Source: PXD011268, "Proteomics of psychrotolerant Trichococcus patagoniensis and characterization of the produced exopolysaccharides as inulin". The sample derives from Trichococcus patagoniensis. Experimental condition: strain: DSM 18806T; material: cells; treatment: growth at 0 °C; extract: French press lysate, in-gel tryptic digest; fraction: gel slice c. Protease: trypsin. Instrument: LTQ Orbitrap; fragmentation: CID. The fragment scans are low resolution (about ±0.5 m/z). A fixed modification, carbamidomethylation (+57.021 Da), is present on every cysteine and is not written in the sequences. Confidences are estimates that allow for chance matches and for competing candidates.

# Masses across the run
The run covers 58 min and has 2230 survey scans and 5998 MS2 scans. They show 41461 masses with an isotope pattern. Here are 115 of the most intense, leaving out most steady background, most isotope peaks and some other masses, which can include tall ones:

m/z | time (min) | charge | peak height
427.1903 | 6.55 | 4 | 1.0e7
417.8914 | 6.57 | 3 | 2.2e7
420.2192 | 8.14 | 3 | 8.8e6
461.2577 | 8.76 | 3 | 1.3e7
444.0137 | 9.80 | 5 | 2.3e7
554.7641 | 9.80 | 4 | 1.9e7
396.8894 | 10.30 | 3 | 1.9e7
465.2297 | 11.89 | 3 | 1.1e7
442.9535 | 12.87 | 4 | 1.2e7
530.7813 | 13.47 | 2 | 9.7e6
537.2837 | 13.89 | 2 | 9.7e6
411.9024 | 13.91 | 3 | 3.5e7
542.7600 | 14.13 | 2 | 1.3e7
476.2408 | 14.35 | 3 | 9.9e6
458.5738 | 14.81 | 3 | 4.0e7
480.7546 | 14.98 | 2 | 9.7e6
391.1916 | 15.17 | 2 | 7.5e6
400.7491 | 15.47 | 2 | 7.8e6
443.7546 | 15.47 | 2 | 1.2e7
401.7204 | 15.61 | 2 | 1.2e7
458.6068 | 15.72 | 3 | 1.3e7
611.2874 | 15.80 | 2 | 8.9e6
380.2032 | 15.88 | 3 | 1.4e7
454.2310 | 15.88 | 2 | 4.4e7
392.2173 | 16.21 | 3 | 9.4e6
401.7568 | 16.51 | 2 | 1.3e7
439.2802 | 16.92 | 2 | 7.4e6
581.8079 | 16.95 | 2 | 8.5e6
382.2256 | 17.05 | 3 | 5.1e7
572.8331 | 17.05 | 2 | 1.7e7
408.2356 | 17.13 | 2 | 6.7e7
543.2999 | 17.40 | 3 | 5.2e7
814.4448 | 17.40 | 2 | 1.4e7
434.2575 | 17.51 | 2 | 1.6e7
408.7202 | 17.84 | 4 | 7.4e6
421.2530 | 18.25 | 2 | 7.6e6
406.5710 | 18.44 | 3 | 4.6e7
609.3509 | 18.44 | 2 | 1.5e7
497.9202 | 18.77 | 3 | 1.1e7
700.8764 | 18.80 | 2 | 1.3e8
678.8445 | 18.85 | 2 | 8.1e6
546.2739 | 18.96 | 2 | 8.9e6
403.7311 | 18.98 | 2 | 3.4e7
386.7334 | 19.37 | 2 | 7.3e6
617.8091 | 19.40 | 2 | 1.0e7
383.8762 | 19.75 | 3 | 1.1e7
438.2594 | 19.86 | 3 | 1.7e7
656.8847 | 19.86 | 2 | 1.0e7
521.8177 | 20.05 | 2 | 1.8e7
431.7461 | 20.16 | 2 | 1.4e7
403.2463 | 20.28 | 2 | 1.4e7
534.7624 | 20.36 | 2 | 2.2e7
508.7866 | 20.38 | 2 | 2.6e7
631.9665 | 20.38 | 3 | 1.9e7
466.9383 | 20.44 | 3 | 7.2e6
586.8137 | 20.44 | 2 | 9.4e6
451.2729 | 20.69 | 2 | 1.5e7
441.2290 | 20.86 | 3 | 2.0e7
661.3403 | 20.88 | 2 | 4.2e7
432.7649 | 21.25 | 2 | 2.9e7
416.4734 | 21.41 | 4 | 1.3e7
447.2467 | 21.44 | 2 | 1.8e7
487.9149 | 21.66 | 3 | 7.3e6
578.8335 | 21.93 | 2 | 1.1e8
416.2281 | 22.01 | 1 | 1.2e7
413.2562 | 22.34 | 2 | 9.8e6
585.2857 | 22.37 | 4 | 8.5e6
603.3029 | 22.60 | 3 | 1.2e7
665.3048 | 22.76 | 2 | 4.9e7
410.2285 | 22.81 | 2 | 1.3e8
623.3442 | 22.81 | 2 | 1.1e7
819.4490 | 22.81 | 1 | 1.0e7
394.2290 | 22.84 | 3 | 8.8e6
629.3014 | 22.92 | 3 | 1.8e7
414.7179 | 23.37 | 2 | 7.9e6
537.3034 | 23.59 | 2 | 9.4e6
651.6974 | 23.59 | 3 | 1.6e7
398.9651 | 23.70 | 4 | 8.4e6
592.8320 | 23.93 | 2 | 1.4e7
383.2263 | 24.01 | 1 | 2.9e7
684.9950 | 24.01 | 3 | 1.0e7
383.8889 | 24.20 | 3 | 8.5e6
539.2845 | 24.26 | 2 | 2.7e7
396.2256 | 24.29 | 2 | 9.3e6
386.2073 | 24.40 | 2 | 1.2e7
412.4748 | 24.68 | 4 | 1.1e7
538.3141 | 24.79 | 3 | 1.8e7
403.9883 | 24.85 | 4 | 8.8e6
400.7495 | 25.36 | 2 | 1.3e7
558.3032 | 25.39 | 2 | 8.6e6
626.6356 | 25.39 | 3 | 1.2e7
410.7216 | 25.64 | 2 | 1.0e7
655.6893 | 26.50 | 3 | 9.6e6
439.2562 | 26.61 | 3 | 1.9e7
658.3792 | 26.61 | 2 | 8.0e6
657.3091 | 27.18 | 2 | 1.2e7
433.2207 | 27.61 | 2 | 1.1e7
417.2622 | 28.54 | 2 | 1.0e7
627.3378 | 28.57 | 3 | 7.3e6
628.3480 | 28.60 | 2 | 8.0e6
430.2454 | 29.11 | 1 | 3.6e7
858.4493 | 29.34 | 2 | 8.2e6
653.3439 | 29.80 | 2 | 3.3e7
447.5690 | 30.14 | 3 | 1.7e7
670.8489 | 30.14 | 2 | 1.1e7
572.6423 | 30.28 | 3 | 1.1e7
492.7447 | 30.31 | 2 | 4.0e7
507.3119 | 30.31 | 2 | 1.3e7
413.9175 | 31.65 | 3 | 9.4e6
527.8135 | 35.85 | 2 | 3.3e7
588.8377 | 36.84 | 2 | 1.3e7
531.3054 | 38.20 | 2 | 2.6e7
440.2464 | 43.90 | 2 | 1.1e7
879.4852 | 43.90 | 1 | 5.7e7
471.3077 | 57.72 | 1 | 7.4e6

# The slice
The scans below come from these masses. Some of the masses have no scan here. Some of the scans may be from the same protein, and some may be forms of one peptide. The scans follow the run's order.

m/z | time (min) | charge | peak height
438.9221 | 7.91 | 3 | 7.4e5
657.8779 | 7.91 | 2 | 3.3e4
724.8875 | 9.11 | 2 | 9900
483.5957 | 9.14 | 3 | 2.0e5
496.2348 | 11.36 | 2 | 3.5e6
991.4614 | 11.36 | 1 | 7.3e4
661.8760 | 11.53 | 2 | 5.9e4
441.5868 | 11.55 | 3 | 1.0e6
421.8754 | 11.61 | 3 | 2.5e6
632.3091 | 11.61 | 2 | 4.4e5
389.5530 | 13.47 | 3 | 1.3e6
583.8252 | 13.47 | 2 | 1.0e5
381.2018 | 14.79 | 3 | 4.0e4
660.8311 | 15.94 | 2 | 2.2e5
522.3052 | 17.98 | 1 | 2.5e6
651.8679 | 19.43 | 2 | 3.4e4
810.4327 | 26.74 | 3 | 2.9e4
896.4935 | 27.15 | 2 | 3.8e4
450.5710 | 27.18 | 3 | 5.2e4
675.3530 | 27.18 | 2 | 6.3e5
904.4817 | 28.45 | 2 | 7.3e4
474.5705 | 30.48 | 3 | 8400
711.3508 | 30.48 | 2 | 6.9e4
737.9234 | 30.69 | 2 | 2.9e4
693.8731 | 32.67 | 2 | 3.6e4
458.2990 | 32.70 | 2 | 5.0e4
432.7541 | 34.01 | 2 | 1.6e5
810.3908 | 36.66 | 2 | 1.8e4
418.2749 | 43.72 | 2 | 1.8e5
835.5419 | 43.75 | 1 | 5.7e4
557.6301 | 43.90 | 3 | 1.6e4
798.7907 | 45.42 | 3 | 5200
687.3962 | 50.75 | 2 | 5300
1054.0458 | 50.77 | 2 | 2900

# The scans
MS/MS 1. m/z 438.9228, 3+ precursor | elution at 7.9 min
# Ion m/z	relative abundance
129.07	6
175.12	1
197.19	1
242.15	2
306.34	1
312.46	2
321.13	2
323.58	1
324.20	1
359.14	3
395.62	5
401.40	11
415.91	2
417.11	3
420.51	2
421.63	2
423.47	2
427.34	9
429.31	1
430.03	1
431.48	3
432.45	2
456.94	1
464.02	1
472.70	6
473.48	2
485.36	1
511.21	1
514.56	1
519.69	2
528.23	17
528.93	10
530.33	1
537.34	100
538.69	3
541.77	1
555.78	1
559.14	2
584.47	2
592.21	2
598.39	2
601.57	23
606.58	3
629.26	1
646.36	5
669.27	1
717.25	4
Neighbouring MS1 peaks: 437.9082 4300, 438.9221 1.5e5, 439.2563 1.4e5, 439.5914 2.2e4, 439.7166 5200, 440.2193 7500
Top candidate: LKENIASQQKR
Estimated probability: 99%
Not ruled out: none
Fragment annotation: 646.36 = y5 | 717.25 = y6 | 359.14 = y6++ | 415.91 = y7++ | 472.70 = y8++ | 537.34 = y9++ | 601.57 = y10++ | 401.40 = y10+++ | 242.15 = b2 | 528.23 = y9-H2O++

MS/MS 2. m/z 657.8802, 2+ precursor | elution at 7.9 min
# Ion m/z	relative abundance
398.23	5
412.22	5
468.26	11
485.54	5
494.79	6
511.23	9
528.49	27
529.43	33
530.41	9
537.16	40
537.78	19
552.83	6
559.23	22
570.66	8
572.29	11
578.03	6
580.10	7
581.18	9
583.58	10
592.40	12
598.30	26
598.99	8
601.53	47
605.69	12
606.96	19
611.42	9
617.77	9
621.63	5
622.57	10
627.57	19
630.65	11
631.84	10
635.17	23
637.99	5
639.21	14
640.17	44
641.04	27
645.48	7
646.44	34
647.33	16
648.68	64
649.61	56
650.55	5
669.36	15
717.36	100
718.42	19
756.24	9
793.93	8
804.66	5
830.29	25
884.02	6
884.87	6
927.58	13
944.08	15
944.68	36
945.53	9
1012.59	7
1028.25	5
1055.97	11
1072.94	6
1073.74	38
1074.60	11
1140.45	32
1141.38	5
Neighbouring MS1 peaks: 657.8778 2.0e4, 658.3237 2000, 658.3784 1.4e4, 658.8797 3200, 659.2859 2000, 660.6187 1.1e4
The same neutral mass as scan 1, at another charge and at about the same time. The peaks in common include that scan's y5, y6, y9++ and y10++.
Top candidate: LKENIASQQKR
Estimated probability: 99%
Not ruled out: none
Fragment annotation: 559.23 = y4 | 646.44 = y5 | 717.36 = y6 | 830.29 = y7 | 944.68 = y8 | 1073.74 = y9 | 537.16 = y9++ | 601.53 = y10++ | 598.30 = b5 | 669.36 = b6 | 756.24 = b7 | 1012.59 = b9 | 1140.45 = b10 | 468.26 = b4-NH3 | 648.68 = parent-H2O++ | 647.33 = y5 isotope | 718.42 = y6 isotope | 945.53 = y8 isotope | 1074.60 = y9 isotope | 1141.38 = b10 isotope

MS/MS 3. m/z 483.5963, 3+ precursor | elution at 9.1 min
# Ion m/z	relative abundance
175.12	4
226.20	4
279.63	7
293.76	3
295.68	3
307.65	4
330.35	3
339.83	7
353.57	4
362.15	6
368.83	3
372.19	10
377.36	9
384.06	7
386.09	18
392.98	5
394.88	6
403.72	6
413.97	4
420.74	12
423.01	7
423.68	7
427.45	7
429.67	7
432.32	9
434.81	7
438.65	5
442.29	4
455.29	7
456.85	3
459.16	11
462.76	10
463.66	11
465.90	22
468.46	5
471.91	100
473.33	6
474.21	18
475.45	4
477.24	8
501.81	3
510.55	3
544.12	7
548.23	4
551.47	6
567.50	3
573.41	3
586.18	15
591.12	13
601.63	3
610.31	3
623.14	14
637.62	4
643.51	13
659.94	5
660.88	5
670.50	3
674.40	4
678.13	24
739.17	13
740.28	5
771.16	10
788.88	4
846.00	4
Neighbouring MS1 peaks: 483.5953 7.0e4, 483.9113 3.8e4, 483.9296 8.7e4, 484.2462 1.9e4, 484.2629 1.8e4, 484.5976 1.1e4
Top candidate: TGKSVIGQSQTGTGK
Estimated probability: 99%
Not ruled out: none
Fragment annotation: 362.15 = y4 | 591.12 = y6 | 678.13 = y7 | 403.72 = y8++ | 432.32 = y9++ | 674.40 = y14++ | 586.18 = b6 | 771.16 = b8 | 386.09 = b8++ | 623.14 = b13++ | 420.74 = b9-H2O++

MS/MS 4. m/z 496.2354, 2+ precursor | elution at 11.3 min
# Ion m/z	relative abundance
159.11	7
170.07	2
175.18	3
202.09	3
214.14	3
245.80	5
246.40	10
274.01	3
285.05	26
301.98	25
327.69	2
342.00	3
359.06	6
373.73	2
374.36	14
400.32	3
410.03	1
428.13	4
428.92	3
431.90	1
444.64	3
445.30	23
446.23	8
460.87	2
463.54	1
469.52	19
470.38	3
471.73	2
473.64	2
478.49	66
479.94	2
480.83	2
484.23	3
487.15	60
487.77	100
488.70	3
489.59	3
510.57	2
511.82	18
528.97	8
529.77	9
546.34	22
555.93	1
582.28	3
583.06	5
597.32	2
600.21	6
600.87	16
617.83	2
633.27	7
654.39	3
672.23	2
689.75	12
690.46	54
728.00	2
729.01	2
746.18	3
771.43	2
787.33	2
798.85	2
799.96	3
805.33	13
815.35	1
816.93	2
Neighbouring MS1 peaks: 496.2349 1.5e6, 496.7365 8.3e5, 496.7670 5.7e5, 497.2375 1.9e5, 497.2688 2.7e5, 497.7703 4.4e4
Top candidate: WDGSTAQAR
Estimated probability: 99%
Not ruled out: none
Fragment annotation: 175.18 = y1 | 246.40 = y2 | 374.36 = y3 | 445.30 = y4 | 546.34 = y5 | 633.27 = y6 | 690.46 = y7 | 805.33 = y8 | 301.98 = b2 | 359.06 = b3 | 787.33 = y8-H2O | 600.21 = b6-H2O | 487.15 = parent-H2O++

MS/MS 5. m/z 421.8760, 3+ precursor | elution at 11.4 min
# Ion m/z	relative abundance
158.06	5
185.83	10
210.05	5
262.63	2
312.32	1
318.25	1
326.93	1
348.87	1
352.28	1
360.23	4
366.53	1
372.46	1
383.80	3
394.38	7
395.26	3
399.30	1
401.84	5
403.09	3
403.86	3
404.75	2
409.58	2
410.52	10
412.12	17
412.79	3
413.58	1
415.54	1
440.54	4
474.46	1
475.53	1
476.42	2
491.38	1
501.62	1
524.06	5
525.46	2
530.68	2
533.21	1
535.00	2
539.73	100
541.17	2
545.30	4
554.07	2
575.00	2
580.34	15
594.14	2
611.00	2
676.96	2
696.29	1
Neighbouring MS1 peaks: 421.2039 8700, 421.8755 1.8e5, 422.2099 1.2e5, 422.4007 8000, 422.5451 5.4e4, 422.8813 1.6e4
Top candidate: NAPSQLEPDHR
Estimated probability: 99%
Not ruled out: none
Fragment annotation: 524.06 = y4 | 539.73 = y9++ | 575.00 = y10++ | 185.83 = b2 | 545.30 = b10++ | 410.52 = b8-H2O++ or b8-NH3++

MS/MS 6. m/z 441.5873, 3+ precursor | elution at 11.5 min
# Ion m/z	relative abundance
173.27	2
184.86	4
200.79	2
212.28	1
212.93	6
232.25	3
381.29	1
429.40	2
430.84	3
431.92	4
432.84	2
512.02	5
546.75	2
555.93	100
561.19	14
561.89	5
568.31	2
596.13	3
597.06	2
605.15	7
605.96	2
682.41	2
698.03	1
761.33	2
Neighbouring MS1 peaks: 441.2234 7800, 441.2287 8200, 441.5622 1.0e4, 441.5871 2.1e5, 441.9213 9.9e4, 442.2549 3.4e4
Top candidate: IVSYVGGTDKKR
Estimated probability: 99%
Not ruled out: none
Fragment annotation: 761.33 = y7 | 430.84 = y8++ | 512.02 = y9++ | 555.93 = y10++ | 605.15 = y11++ | 212.93 = b2 | 546.75 = y10-H2O++ | 596.13 = y11-H2O++ | 184.86 = a2

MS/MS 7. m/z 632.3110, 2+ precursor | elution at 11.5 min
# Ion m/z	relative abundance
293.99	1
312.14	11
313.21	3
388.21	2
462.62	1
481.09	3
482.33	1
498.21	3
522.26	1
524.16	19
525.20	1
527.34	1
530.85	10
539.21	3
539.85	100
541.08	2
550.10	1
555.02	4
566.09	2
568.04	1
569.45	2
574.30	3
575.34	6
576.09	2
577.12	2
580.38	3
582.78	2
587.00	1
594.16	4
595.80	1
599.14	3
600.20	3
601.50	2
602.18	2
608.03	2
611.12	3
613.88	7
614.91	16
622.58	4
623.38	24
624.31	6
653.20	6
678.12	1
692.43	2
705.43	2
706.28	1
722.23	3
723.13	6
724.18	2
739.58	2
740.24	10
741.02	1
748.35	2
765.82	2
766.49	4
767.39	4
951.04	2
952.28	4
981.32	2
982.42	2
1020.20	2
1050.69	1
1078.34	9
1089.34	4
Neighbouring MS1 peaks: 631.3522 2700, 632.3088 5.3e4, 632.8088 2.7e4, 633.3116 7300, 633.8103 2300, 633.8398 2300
The same neutral mass as scan 5, at another charge and at about the same time. Recurring here: scan 5's y4, y9++ and y10++.
Top candidate: NAPSQLEPDHR
Estimated probability: 99%
Not ruled out: none
Fragment annotation: 312.14 = y2 | 524.16 = y4 | 653.20 = y5 | 1078.34 = y9 | 539.85 = y9++ | 575.34 = y10++ | 498.21 = b5 | 611.12 = b6 | 740.24 = b7 | 952.28 = b9 | 1089.34 = b10 | 748.35 = y6-H2O | 530.85 = y9-H2O++ | 481.09 = b5-NH3 | 594.16 = b6-NH3 | 722.23 = b7-H2O | 723.13 = b7-NH3 | 623.38 = parent-H2O++ | 525.20 = y4 isotope | 724.18 = b7-NH3 isotope

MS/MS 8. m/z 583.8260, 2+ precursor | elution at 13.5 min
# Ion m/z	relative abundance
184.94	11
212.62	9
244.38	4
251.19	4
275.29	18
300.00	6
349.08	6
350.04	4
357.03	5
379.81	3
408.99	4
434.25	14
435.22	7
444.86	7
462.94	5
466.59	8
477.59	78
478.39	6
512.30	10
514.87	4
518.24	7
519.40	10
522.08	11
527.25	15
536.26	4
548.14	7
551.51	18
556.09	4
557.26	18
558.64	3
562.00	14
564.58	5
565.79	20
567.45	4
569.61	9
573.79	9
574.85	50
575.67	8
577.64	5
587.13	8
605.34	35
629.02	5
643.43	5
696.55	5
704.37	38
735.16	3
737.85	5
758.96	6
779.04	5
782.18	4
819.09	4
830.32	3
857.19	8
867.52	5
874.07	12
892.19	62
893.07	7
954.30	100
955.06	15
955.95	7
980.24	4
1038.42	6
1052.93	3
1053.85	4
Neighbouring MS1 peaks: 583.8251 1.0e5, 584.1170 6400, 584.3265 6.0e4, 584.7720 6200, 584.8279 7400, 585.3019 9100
Compared with scan 6, this peptide measures about 156.10 Da lighter. Shifted by that mass, divided by the ion's charge: that scan's y7 to 605.34 (y6 here), y9++ to 434.25 (y8++ here), y10++ to 477.59 (y9++ here), y11++ to 527.25 (y10++ here).
Top candidate: IVSYVGGTDKK
Estimated probability: 99%
Not ruled out: none
Fragment annotation: 275.29 = y2 | 548.14 = y5 | 605.34 = y6 | 704.37 = y7 | 434.25 = y8++ | 954.30 = y9 | 477.59 = y9++ | 527.25 = y10++ | 300.00 = b3 | 562.00 = b5 | 892.19 = b9 | 587.13 = y6-H2O | 184.94 = a2 | 574.85 = parent-H2O++ | 893.07 = b9 isotope

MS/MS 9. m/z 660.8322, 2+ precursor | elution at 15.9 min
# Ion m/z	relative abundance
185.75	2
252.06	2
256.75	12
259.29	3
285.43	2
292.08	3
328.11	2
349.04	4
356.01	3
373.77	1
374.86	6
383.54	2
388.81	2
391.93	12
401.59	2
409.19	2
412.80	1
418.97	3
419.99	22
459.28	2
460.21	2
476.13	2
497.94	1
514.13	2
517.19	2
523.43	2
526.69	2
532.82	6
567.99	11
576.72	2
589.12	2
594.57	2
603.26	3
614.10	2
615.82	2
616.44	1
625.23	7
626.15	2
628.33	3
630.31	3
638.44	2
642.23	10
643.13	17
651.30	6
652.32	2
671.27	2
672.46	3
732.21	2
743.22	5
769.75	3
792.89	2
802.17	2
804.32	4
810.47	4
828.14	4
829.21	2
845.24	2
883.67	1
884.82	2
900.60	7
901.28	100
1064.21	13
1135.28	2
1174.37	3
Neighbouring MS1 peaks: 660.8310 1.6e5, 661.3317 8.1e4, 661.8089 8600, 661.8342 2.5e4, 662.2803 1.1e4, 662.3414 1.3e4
Top candidate: ANAYPSQLSGGQK
Estimated probability: 99%
Not ruled out: none
Fragment annotation: 476.13 = y5 | 804.32 = y8 | 901.28 = y9 | 1064.21 = y10 | 532.82 = y10++ | 1135.28 = y11 | 567.99 = y11++ | 625.23 = y12++ | 185.75 = b2 | 256.75 = b3 | 419.99 = b4 | 517.19 = b5 | 1174.37 = b12 | 828.14 = b8-NH3 | 391.93 = a4 | 829.21 = b8-NH3 isotope

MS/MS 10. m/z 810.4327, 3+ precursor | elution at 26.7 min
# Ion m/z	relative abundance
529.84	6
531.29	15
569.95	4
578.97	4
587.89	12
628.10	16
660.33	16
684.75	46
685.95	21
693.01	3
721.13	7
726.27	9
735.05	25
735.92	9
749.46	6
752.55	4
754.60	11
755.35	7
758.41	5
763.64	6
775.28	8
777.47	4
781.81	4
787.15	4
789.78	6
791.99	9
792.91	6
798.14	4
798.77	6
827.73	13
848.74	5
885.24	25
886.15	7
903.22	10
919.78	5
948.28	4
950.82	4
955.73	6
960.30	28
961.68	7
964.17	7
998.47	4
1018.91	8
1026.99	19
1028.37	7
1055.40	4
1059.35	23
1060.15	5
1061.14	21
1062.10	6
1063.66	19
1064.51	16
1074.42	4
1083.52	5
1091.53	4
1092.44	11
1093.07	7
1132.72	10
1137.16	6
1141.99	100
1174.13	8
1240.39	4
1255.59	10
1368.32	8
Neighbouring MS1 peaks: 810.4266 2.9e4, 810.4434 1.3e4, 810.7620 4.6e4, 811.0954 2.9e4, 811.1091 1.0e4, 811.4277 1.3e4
Top candidate: GVGYGSAEKPLPVITGQDGTQAGVK
Estimated probability: 99%
Not ruled out: none
Fragment annotation: 660.33 = y7 | 775.28 = y8 | 903.22 = y9 | 960.30 = y10 | 1061.14 = y11 | 531.29 = y11++ | 587.89 = y12++ | 998.47 = y20++ | 1026.99 = y21++ | 1137.16 = y23++ | 721.13 = b8 | 1059.35 = b11 | 1255.59 = b13 | 684.75 = b14++ | 735.05 = b15++ | 827.73 = b17++ | 1028.37 = b21++ | 1092.44 = b23++ | 1141.99 = b24++ | 726.27 = b15-H2O++ | 628.10 = b13++ or y13-H2O++ | 885.24 = b18++ or y9-H2O | 1062.10 = y11 isotope

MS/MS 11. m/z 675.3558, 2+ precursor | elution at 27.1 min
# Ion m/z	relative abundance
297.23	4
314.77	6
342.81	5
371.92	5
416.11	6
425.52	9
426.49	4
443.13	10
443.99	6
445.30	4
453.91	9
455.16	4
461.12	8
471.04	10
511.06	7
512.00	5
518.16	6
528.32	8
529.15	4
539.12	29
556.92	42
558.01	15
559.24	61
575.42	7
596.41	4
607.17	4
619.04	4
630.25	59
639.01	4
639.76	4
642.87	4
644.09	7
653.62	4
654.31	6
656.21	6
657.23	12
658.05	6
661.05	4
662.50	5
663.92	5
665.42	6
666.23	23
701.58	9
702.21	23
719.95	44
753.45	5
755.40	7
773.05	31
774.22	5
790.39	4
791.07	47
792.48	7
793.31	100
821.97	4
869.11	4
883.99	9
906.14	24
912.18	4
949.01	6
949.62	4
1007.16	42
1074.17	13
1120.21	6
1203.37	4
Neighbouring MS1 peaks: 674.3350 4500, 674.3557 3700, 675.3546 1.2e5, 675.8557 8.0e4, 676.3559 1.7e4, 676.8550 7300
Top candidate: GTAITLYAPGEEK
Estimated probability: 99%
Not ruled out: none
Fragment annotation: 559.24 = y5 | 630.25 = y6 | 793.31 = y7 | 906.14 = y8 | 453.91 = y8++ | 1007.16 = y9 | 1120.21 = y10 | 342.81 = b4 | 556.92 = b6 | 719.95 = b7 | 791.07 = b8 | 1074.17 = b11 | 1203.37 = b12 | 539.12 = b6-H2O | 702.21 = b7-H2O | 773.05 = b8-H2O | 666.23 = parent-H2O++ | 558.01 = b6 isotope | 774.22 = b8-H2O isotope

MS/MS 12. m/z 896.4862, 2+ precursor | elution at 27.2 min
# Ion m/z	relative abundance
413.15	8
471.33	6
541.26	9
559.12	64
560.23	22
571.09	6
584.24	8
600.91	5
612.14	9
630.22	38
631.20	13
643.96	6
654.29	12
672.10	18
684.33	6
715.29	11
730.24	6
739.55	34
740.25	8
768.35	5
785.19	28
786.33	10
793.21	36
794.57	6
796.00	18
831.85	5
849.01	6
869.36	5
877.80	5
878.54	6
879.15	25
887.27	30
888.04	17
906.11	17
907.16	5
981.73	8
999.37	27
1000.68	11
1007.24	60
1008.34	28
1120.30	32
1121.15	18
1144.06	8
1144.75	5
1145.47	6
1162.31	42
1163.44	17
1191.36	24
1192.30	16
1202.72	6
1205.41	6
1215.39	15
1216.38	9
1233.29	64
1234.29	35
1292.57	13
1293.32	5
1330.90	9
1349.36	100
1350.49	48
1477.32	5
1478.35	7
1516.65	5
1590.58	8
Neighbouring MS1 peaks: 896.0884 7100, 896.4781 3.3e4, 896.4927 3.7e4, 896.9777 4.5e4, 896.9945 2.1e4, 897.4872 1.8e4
Compared with scan 11, the neutral mass is about 442.26 Da heavier. Recurring here: that scan's y5, y6, y7, y8, y9 and y10. Moved by the same mass: scan 11's b4 to 785.19 (b8 here), b6 to 999.37 (b10 here), b7 to 1162.31 (b11 here), b8 to 1233.29 (b12 here), b11 to 1516.65 (b15 here).
Top candidate: SNLKGTAITLYAPGEEK
Estimated probability: 99%
Not ruled out: none
Fragment annotation: 559.12 = y5 | 630.22 = y6 | 793.21 = y7 | 906.11 = y8 | 1007.24 = y9 | 1120.30 = y10 | 1191.36 = y11 | 1292.57 = y12 | 1349.36 = y13 | 739.55 = y14++ | 1590.58 = y15 | 796.00 = y15++ | 600.91 = b6 | 672.10 = b7 | 785.19 = b8 | 999.37 = b10 | 1162.31 = b11 | 1233.29 = b12 | 1516.65 = b15 | 612.14 = y6-H2O | 730.24 = y14-H2O++ | 584.24 = b6-NH3 | 654.29 = b7-H2O | 768.35 = b8-NH3 | 869.36 = b9-NH3 | 1145.47 = b11-NH3 | 1215.39 = b12-H2O | 643.96 = a7 | 1205.41 = a12 | 887.27 = parent-H2O++ | 560.23 = y5 isotope | 631.20 = y6 isotope | 786.33 = b8 isotope | 907.16 = y8 isotope | 1008.34 = y9 isotope | 1121.15 = y10 isotope | 1163.44 = b11 isotope | 1192.30 = y11 isotope | 1234.29 = b12 isotope | 1350.49 = y13 isotope

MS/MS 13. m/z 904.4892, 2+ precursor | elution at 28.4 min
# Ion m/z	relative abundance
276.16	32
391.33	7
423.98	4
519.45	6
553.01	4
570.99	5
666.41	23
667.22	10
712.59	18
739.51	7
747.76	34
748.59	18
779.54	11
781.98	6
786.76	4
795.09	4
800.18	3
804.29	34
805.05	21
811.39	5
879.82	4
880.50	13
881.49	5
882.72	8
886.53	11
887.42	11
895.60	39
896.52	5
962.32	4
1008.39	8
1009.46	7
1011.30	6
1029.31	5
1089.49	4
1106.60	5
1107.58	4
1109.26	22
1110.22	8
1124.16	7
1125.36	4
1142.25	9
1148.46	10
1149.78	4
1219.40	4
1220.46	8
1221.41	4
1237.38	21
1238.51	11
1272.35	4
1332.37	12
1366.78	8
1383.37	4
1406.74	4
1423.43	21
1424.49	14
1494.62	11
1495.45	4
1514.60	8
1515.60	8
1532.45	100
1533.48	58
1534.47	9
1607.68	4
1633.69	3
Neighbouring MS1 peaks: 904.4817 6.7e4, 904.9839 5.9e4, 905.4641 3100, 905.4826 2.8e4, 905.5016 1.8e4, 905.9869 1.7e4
Top candidate: SIIAGEQTQTIFKDTR
Estimated probability: 99%
Not ruled out: none
Fragment annotation: 276.16 = y2 | 666.41 = y5 | 779.54 = y6 | 880.50 = y7 | 1008.39 = y8 | 1109.26 = y9 | 1237.38 = y10 | 1366.78 = y11 | 1423.43 = y12 | 712.59 = y12++ | 1494.62 = y13 | 747.76 = y13++ | 1607.68 = y14 | 804.29 = y14++ | 570.99 = b6 | 800.18 = b8 | 1029.31 = b10 | 1142.25 = b11 | 1532.45 = b14 | 1633.69 = b15 | 1219.40 = y10-H2O | 1220.46 = y10-NH3 | 423.98 = b5-H2O | 553.01 = b6-H2O | 1011.30 = b10-H2O | 1272.35 = b12-NH3 | 1514.60 = b14-H2O | 895.60 = parent-H2O++ | 667.22 = y5 isotope | 881.49 = y7 isotope | 1110.22 = y9 isotope | 1221.41 = y10-NH3 isotope | 1238.51 = y10 isotope | 1424.49 = y12 isotope | 1495.45 = y13 isotope | 1533.48 = b14 isotope

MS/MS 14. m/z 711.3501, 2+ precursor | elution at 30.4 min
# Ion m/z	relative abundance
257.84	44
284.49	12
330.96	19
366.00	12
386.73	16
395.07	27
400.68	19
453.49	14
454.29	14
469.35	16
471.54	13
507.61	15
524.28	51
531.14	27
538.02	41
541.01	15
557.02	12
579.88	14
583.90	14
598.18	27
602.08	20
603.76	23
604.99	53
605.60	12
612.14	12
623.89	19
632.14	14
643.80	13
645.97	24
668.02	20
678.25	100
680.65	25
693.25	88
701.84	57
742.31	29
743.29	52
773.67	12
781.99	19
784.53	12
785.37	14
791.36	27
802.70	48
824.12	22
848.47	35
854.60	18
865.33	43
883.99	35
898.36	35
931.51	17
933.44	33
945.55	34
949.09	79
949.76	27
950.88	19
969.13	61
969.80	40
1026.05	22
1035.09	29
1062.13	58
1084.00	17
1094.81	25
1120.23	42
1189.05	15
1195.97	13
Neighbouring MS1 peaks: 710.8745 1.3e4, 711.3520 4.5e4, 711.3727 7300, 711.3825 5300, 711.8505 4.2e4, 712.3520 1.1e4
Top candidate: AADEGIEVIAYDR
Estimated probability: 95%
Not ruled out: none
Fragment annotation: 524.28 = y4 | 865.33 = y7 | 257.84 = b3 | 557.02 = b6 | 785.37 = b8 | 898.36 = b9

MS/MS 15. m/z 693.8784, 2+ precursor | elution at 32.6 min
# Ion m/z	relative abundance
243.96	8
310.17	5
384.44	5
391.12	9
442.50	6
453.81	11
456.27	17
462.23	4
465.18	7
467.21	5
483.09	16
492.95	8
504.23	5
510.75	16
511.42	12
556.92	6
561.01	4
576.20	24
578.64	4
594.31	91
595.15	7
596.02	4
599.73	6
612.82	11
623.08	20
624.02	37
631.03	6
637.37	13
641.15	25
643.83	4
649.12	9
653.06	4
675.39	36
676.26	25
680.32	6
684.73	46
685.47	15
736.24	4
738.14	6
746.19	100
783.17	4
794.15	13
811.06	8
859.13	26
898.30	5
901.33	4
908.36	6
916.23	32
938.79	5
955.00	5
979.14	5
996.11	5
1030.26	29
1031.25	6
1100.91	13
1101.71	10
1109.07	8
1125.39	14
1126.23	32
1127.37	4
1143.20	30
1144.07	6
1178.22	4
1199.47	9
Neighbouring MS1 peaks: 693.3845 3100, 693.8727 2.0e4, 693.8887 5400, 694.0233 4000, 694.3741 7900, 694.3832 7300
Top candidate: LGDANGIGINAFPK
Estimated probability: 99%
Not ruled out: none
Fragment annotation: 243.96 = y2 | 391.12 = y3 | 576.20 = y5 | 746.19 = y7 | 859.13 = y8 | 916.23 = y9 | 1030.26 = y10 | 637.37 = y13++ | 641.15 = b7 | 811.06 = b9 | 996.11 = b11 | 1143.20 = b12 | 898.30 = y9-H2O | 1199.47 = y12-NH3 | 453.81 = b5-NH3 | 623.08 = b7-H2O | 624.02 = b7-NH3 | 794.15 = b9-NH3 | 979.14 = b11-NH3 | 1125.39 = b12-H2O | 1126.23 = b12-NH3 | 783.17 = a9 | 684.73 = parent-H2O++ | 685.47 = parent-NH3++ | 1031.25 = y10 isotope | 1127.37 = b12-NH3 isotope | 1144.07 = b12 isotope

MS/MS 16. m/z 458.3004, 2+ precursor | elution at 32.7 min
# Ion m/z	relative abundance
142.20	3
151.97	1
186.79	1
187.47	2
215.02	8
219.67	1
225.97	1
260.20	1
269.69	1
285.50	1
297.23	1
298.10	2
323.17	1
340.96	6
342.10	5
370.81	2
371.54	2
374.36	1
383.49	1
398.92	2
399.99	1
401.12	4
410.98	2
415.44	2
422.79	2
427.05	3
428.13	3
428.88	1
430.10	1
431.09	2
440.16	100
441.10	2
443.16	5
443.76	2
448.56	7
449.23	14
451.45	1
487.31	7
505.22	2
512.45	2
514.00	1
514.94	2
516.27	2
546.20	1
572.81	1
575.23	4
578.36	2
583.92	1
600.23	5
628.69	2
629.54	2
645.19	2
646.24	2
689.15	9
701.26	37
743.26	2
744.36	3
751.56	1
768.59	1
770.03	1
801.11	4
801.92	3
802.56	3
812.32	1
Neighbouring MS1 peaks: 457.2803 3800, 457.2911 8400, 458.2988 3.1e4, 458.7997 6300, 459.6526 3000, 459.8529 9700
Top candidate: ITTLLNIK
Estimated probability: 99%
Not ruled out: none
Fragment annotation: 487.31 = y4 | 600.23 = y5 | 701.26 = y6 | 802.56 = y7 | 215.02 = b2 | 449.23 = parent-H2O++

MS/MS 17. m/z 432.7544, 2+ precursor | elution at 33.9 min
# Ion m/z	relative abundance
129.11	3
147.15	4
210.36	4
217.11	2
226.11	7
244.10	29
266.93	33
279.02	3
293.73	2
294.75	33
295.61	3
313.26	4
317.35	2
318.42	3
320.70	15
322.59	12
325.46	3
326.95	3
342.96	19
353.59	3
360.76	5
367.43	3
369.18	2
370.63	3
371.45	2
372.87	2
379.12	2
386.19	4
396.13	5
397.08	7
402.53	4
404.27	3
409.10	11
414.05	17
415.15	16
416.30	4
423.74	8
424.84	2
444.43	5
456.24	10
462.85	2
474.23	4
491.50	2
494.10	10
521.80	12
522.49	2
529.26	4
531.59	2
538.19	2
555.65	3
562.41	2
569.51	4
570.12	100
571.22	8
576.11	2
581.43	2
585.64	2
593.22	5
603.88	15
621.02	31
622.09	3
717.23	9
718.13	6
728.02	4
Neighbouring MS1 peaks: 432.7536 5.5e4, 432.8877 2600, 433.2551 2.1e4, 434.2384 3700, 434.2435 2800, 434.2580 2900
Top candidate: FFNIVPK
Estimated probability: 99%
Not ruled out: none
Fragment annotation: 244.10 = y2 | 342.96 = y3 | 456.24 = y4 | 570.12 = y5 | 717.23 = y6 | 294.75 = b2 | 409.10 = b3 | 521.80 = b4 | 621.02 = b5 | 266.93 = a2 | 494.10 = a4 | 423.74 = parent-H2O++ | 571.22 = y5 isotope | 622.09 = b5 isotope

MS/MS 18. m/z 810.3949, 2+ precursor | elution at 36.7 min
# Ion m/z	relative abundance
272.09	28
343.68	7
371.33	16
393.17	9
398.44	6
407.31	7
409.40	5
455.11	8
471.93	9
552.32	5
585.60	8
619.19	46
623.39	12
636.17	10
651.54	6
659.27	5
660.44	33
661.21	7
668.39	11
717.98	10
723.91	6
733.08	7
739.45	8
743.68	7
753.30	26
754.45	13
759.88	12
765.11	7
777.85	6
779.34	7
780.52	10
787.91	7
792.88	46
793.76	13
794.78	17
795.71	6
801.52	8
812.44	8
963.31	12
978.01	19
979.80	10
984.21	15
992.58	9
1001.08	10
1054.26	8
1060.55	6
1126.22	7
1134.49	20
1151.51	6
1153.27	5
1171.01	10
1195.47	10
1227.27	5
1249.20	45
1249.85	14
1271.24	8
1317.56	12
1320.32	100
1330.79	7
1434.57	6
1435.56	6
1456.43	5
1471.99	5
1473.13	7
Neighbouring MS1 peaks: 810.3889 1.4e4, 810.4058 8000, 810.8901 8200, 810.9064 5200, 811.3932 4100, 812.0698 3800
Top candidate: WIADGNNMVTELEK
Estimated probability: 90%
Not ruled out: none
Fragment annotation: 619.19 = y5 | 963.31 = y8 | 1134.49 = y10 | 1249.20 = y11 | 1320.32 = y12 | 660.44 = y12++ | 1001.08 = b9 | 753.30 = b7-H2O | 984.21 = b9-NH3 | 1456.43 = b13-NH3 | 272.09 = a2 | 754.45 = b7-H2O isotope

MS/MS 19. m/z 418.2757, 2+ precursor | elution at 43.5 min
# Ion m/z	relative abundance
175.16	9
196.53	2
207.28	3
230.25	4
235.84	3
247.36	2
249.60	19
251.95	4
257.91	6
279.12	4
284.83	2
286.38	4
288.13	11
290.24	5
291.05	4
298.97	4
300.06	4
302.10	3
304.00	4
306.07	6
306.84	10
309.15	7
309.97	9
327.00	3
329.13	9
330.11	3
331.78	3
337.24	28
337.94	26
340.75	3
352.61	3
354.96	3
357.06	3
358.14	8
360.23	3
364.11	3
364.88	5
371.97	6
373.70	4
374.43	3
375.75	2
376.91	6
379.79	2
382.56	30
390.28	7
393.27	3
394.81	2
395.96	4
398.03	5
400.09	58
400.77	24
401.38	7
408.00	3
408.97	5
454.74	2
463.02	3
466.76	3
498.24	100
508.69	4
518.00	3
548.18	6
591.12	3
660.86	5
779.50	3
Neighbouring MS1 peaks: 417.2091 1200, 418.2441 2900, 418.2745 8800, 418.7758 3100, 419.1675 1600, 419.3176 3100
Top candidate: [Gln->pyro-Glu]-QIIPIIR
Estimated probability: 98%
Not ruled out: none
Fragment annotation: 175.16 = y1 | 288.13 = y2 | 498.24 = y4 | 249.60 = y4++ | 337.94 = b3 | 548.18 = b5 | 309.97 = a3

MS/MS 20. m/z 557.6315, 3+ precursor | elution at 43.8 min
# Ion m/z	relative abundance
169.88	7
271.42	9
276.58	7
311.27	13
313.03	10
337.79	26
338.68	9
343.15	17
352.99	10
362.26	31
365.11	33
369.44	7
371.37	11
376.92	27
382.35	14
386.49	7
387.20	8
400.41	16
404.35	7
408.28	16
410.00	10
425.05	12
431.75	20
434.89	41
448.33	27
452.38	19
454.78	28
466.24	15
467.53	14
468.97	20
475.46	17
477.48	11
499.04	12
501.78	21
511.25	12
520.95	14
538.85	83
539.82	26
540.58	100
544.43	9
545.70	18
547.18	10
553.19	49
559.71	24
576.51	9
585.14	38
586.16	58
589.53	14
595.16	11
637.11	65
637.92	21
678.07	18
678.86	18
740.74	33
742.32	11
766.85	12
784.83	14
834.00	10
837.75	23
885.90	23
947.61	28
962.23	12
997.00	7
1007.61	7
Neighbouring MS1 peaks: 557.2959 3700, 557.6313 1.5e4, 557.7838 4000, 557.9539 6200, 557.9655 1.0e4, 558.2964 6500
Top candidate: no confident match

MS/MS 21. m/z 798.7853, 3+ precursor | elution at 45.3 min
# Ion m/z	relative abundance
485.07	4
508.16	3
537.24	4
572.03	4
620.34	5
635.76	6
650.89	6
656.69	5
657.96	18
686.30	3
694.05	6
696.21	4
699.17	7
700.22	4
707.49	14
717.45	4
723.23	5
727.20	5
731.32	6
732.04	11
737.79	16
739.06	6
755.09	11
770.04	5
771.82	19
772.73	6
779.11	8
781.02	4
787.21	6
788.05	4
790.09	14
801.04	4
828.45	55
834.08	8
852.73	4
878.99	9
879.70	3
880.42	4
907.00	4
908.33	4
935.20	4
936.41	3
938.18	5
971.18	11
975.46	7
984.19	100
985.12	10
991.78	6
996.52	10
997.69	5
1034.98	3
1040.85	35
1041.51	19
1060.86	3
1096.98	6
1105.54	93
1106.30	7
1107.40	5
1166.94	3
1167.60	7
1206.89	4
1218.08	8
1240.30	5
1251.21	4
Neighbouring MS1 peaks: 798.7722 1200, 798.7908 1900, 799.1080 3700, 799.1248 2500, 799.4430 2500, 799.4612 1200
Top candidate: AIENPLTIEVGDEAELKAAGLIK
Estimated probability: 90%
Not ruled out: none
Fragment annotation: 572.03 = y11++ | 657.96 = y13++ | 707.49 = y14++ | 771.82 = y15++ | 828.45 = y16++ | 878.99 = y17++ | 984.19 = y19++ | 1040.85 = y20++ | 1105.54 = y21++ | 737.79 = y21+++ | 996.52 = y10-NH3 | 997.69 = y10-NH3 isotope

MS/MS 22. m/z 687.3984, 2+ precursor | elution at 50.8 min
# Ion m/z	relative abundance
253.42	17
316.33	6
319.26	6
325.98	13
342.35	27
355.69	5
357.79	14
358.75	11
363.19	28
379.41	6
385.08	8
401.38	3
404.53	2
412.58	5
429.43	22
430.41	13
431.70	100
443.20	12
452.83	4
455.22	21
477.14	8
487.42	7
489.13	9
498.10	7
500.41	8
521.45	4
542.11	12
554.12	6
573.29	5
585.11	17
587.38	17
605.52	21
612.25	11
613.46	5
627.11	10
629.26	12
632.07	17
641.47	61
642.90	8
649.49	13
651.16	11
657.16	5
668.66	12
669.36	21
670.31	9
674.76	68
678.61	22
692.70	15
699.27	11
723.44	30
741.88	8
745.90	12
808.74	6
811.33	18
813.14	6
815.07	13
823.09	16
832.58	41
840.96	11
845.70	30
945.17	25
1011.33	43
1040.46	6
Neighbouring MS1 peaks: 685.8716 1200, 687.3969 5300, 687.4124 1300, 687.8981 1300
Top candidate: VTDLLSLVGLSEK
Estimated probability: 98%
Not ruled out: none
Fragment annotation: 363.19 = y3 | 632.07 = y6 | 832.58 = y8 | 587.38 = y11++ | 542.11 = b5 | 629.26 = b6 | 1011.33 = b10 | 1040.46 = y10-H2O | 678.61 = parent-H2O++

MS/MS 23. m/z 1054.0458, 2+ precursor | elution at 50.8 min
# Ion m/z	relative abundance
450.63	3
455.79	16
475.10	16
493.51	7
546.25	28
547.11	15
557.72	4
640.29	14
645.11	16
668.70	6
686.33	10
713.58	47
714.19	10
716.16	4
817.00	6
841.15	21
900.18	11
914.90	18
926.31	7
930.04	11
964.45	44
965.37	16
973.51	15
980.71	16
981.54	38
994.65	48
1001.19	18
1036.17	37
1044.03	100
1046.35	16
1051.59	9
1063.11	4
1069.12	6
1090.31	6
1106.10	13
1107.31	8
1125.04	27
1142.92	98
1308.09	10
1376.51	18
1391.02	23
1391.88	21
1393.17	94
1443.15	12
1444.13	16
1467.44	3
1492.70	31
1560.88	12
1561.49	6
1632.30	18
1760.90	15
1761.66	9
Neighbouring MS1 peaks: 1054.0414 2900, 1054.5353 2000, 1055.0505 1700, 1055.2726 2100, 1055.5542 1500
Top candidate: MLADLAVTDAAAFTAVAEQAK
Estimated probability: 99%
Not ruled out: none
Fragment annotation: 475.10 = y4 | 546.25 = y5 | 645.11 = y6 | 716.16 = y7 | 964.45 = y9 | 1492.70 = y15 | 714.19 = b7 | 1561.49 = b16 | 1376.51 = y14-NH3 | 686.33 = a7 | 973.51 = a10 | 965.37 = y9 isotope

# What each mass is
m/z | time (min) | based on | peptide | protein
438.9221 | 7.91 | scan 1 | LKENIASQQKR | cshB
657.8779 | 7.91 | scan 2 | LKENIASQQKR | cshB
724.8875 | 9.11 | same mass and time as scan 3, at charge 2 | TGKSVIGQSQTGTGK | cshB
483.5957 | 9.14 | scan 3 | TGKSVIGQSQTGTGK | cshB
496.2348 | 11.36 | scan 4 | WDGSTAQAR | Monosaccharide ABC transporter substrate-binding protein (CUT2 family) (A0A2T5INF8)
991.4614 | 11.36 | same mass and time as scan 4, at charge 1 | WDGSTAQAR | Monosaccharide ABC transporter substrate-binding protein (CUT2 family) (A0A2T5INF8)
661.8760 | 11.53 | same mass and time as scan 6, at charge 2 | IVSYVGGTDKKR | cshB
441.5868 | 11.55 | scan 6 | IVSYVGGTDKKR | cshB
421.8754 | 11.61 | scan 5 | NAPSQLEPDHR | cshB
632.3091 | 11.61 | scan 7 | NAPSQLEPDHR | cshB
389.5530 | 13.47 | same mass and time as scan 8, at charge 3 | IVSYVGGTDKK | cshB
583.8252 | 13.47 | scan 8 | IVSYVGGTDKK | cshB
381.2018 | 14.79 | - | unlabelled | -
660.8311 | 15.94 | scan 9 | ANAYPSQLSGGQK | D-methionine transport system ATP-binding protein (A0A2T5IF30)
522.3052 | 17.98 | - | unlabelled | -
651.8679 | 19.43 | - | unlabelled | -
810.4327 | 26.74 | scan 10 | GVGYGSAEKPLPVITGQDGTQAGVK | Monosaccharide ABC transporter substrate-binding protein (CUT2 family) (A0A2T5INF8)
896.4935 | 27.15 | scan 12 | SNLKGTAITLYAPGEEK | cshB
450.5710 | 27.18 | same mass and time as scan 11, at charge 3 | GTAITLYAPGEEK | cshB
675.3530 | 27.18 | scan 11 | GTAITLYAPGEEK | cshB
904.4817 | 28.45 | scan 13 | SIIAGEQTQTIFKDTR | Monosaccharide ABC transporter substrate-binding protein (CUT2 family) (A0A2T5INF8)
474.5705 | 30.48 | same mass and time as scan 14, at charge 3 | AADEGIEVIAYDR | Monosaccharide ABC transporter substrate-binding protein (CUT2 family) (A0A2T5INF8)
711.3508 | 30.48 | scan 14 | AADEGIEVIAYDR | Monosaccharide ABC transporter substrate-binding protein (CUT2 family) (A0A2T5INF8)
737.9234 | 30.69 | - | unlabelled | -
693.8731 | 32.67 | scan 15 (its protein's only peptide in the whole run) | LGDANGIGINAFPK | Dipeptide epimerase (A0A2T5IHI2) (rests on one peptide)
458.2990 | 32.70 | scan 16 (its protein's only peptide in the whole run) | ITTLLNIK | DegV family protein with EDD domain (A0A2T5ILN1) (rests on one peptide)
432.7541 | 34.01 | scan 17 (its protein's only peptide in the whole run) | FFNIVPK | L-rhamnulose 1-phosphate aldolase (A0A2T5IK56) (rests on one peptide)
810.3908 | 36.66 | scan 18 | WIADGNNMVTELEK | Monosaccharide ABC transporter substrate-binding protein (CUT2 family) (A0A2T5INF8)
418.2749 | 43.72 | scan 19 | [Gln->pyro-Glu]-QIIPIIR | cshB
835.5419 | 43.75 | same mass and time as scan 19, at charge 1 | [Gln->pyro-Glu]-QIIPIIR | cshB
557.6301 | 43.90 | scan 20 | unlabelled | -
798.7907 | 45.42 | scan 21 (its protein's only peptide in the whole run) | AIENPLTIEVGDEAELKAAGLIK | Phosphoglucomutase (A0A2T5IMG8) (rests on one peptide)
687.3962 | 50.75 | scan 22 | VTDLLSLVGLSEK | D-methionine transport system ATP-binding protein (A0A2T5IF30)
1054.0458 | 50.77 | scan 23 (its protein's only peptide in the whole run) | MLADLAVTDAAAFTAVAEQAK | rplT (rests on one peptide)

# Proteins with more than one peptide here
- Scans 1, 2, 3, 5, 6, 7, 8, 11, 12 and 19: 8 peptides of DEAD-box ATP-dependent RNA helicase CshB (cshB, A0A2T5ILC8). These scans cover residues 30-51, 102-113, 336-352, 387-397 and 417-427 of its 438 residues.
- Scans 4, 10, 13, 14 and 18: 5 peptides of Monosaccharide ABC transporter substrate-binding protein (CUT2 family) (C8U37_1048, A0A2T5INF8). These scans cover residues 49-62, 111-123, 214-222 and 256-296 of its 362 residues.
- Scans 9 and 22: 2 peptides of D-methionine transport system ATP-binding protein (C8U37_11721, A0A2T5IF30). These scans cover residues 122-147 of its 358 residues.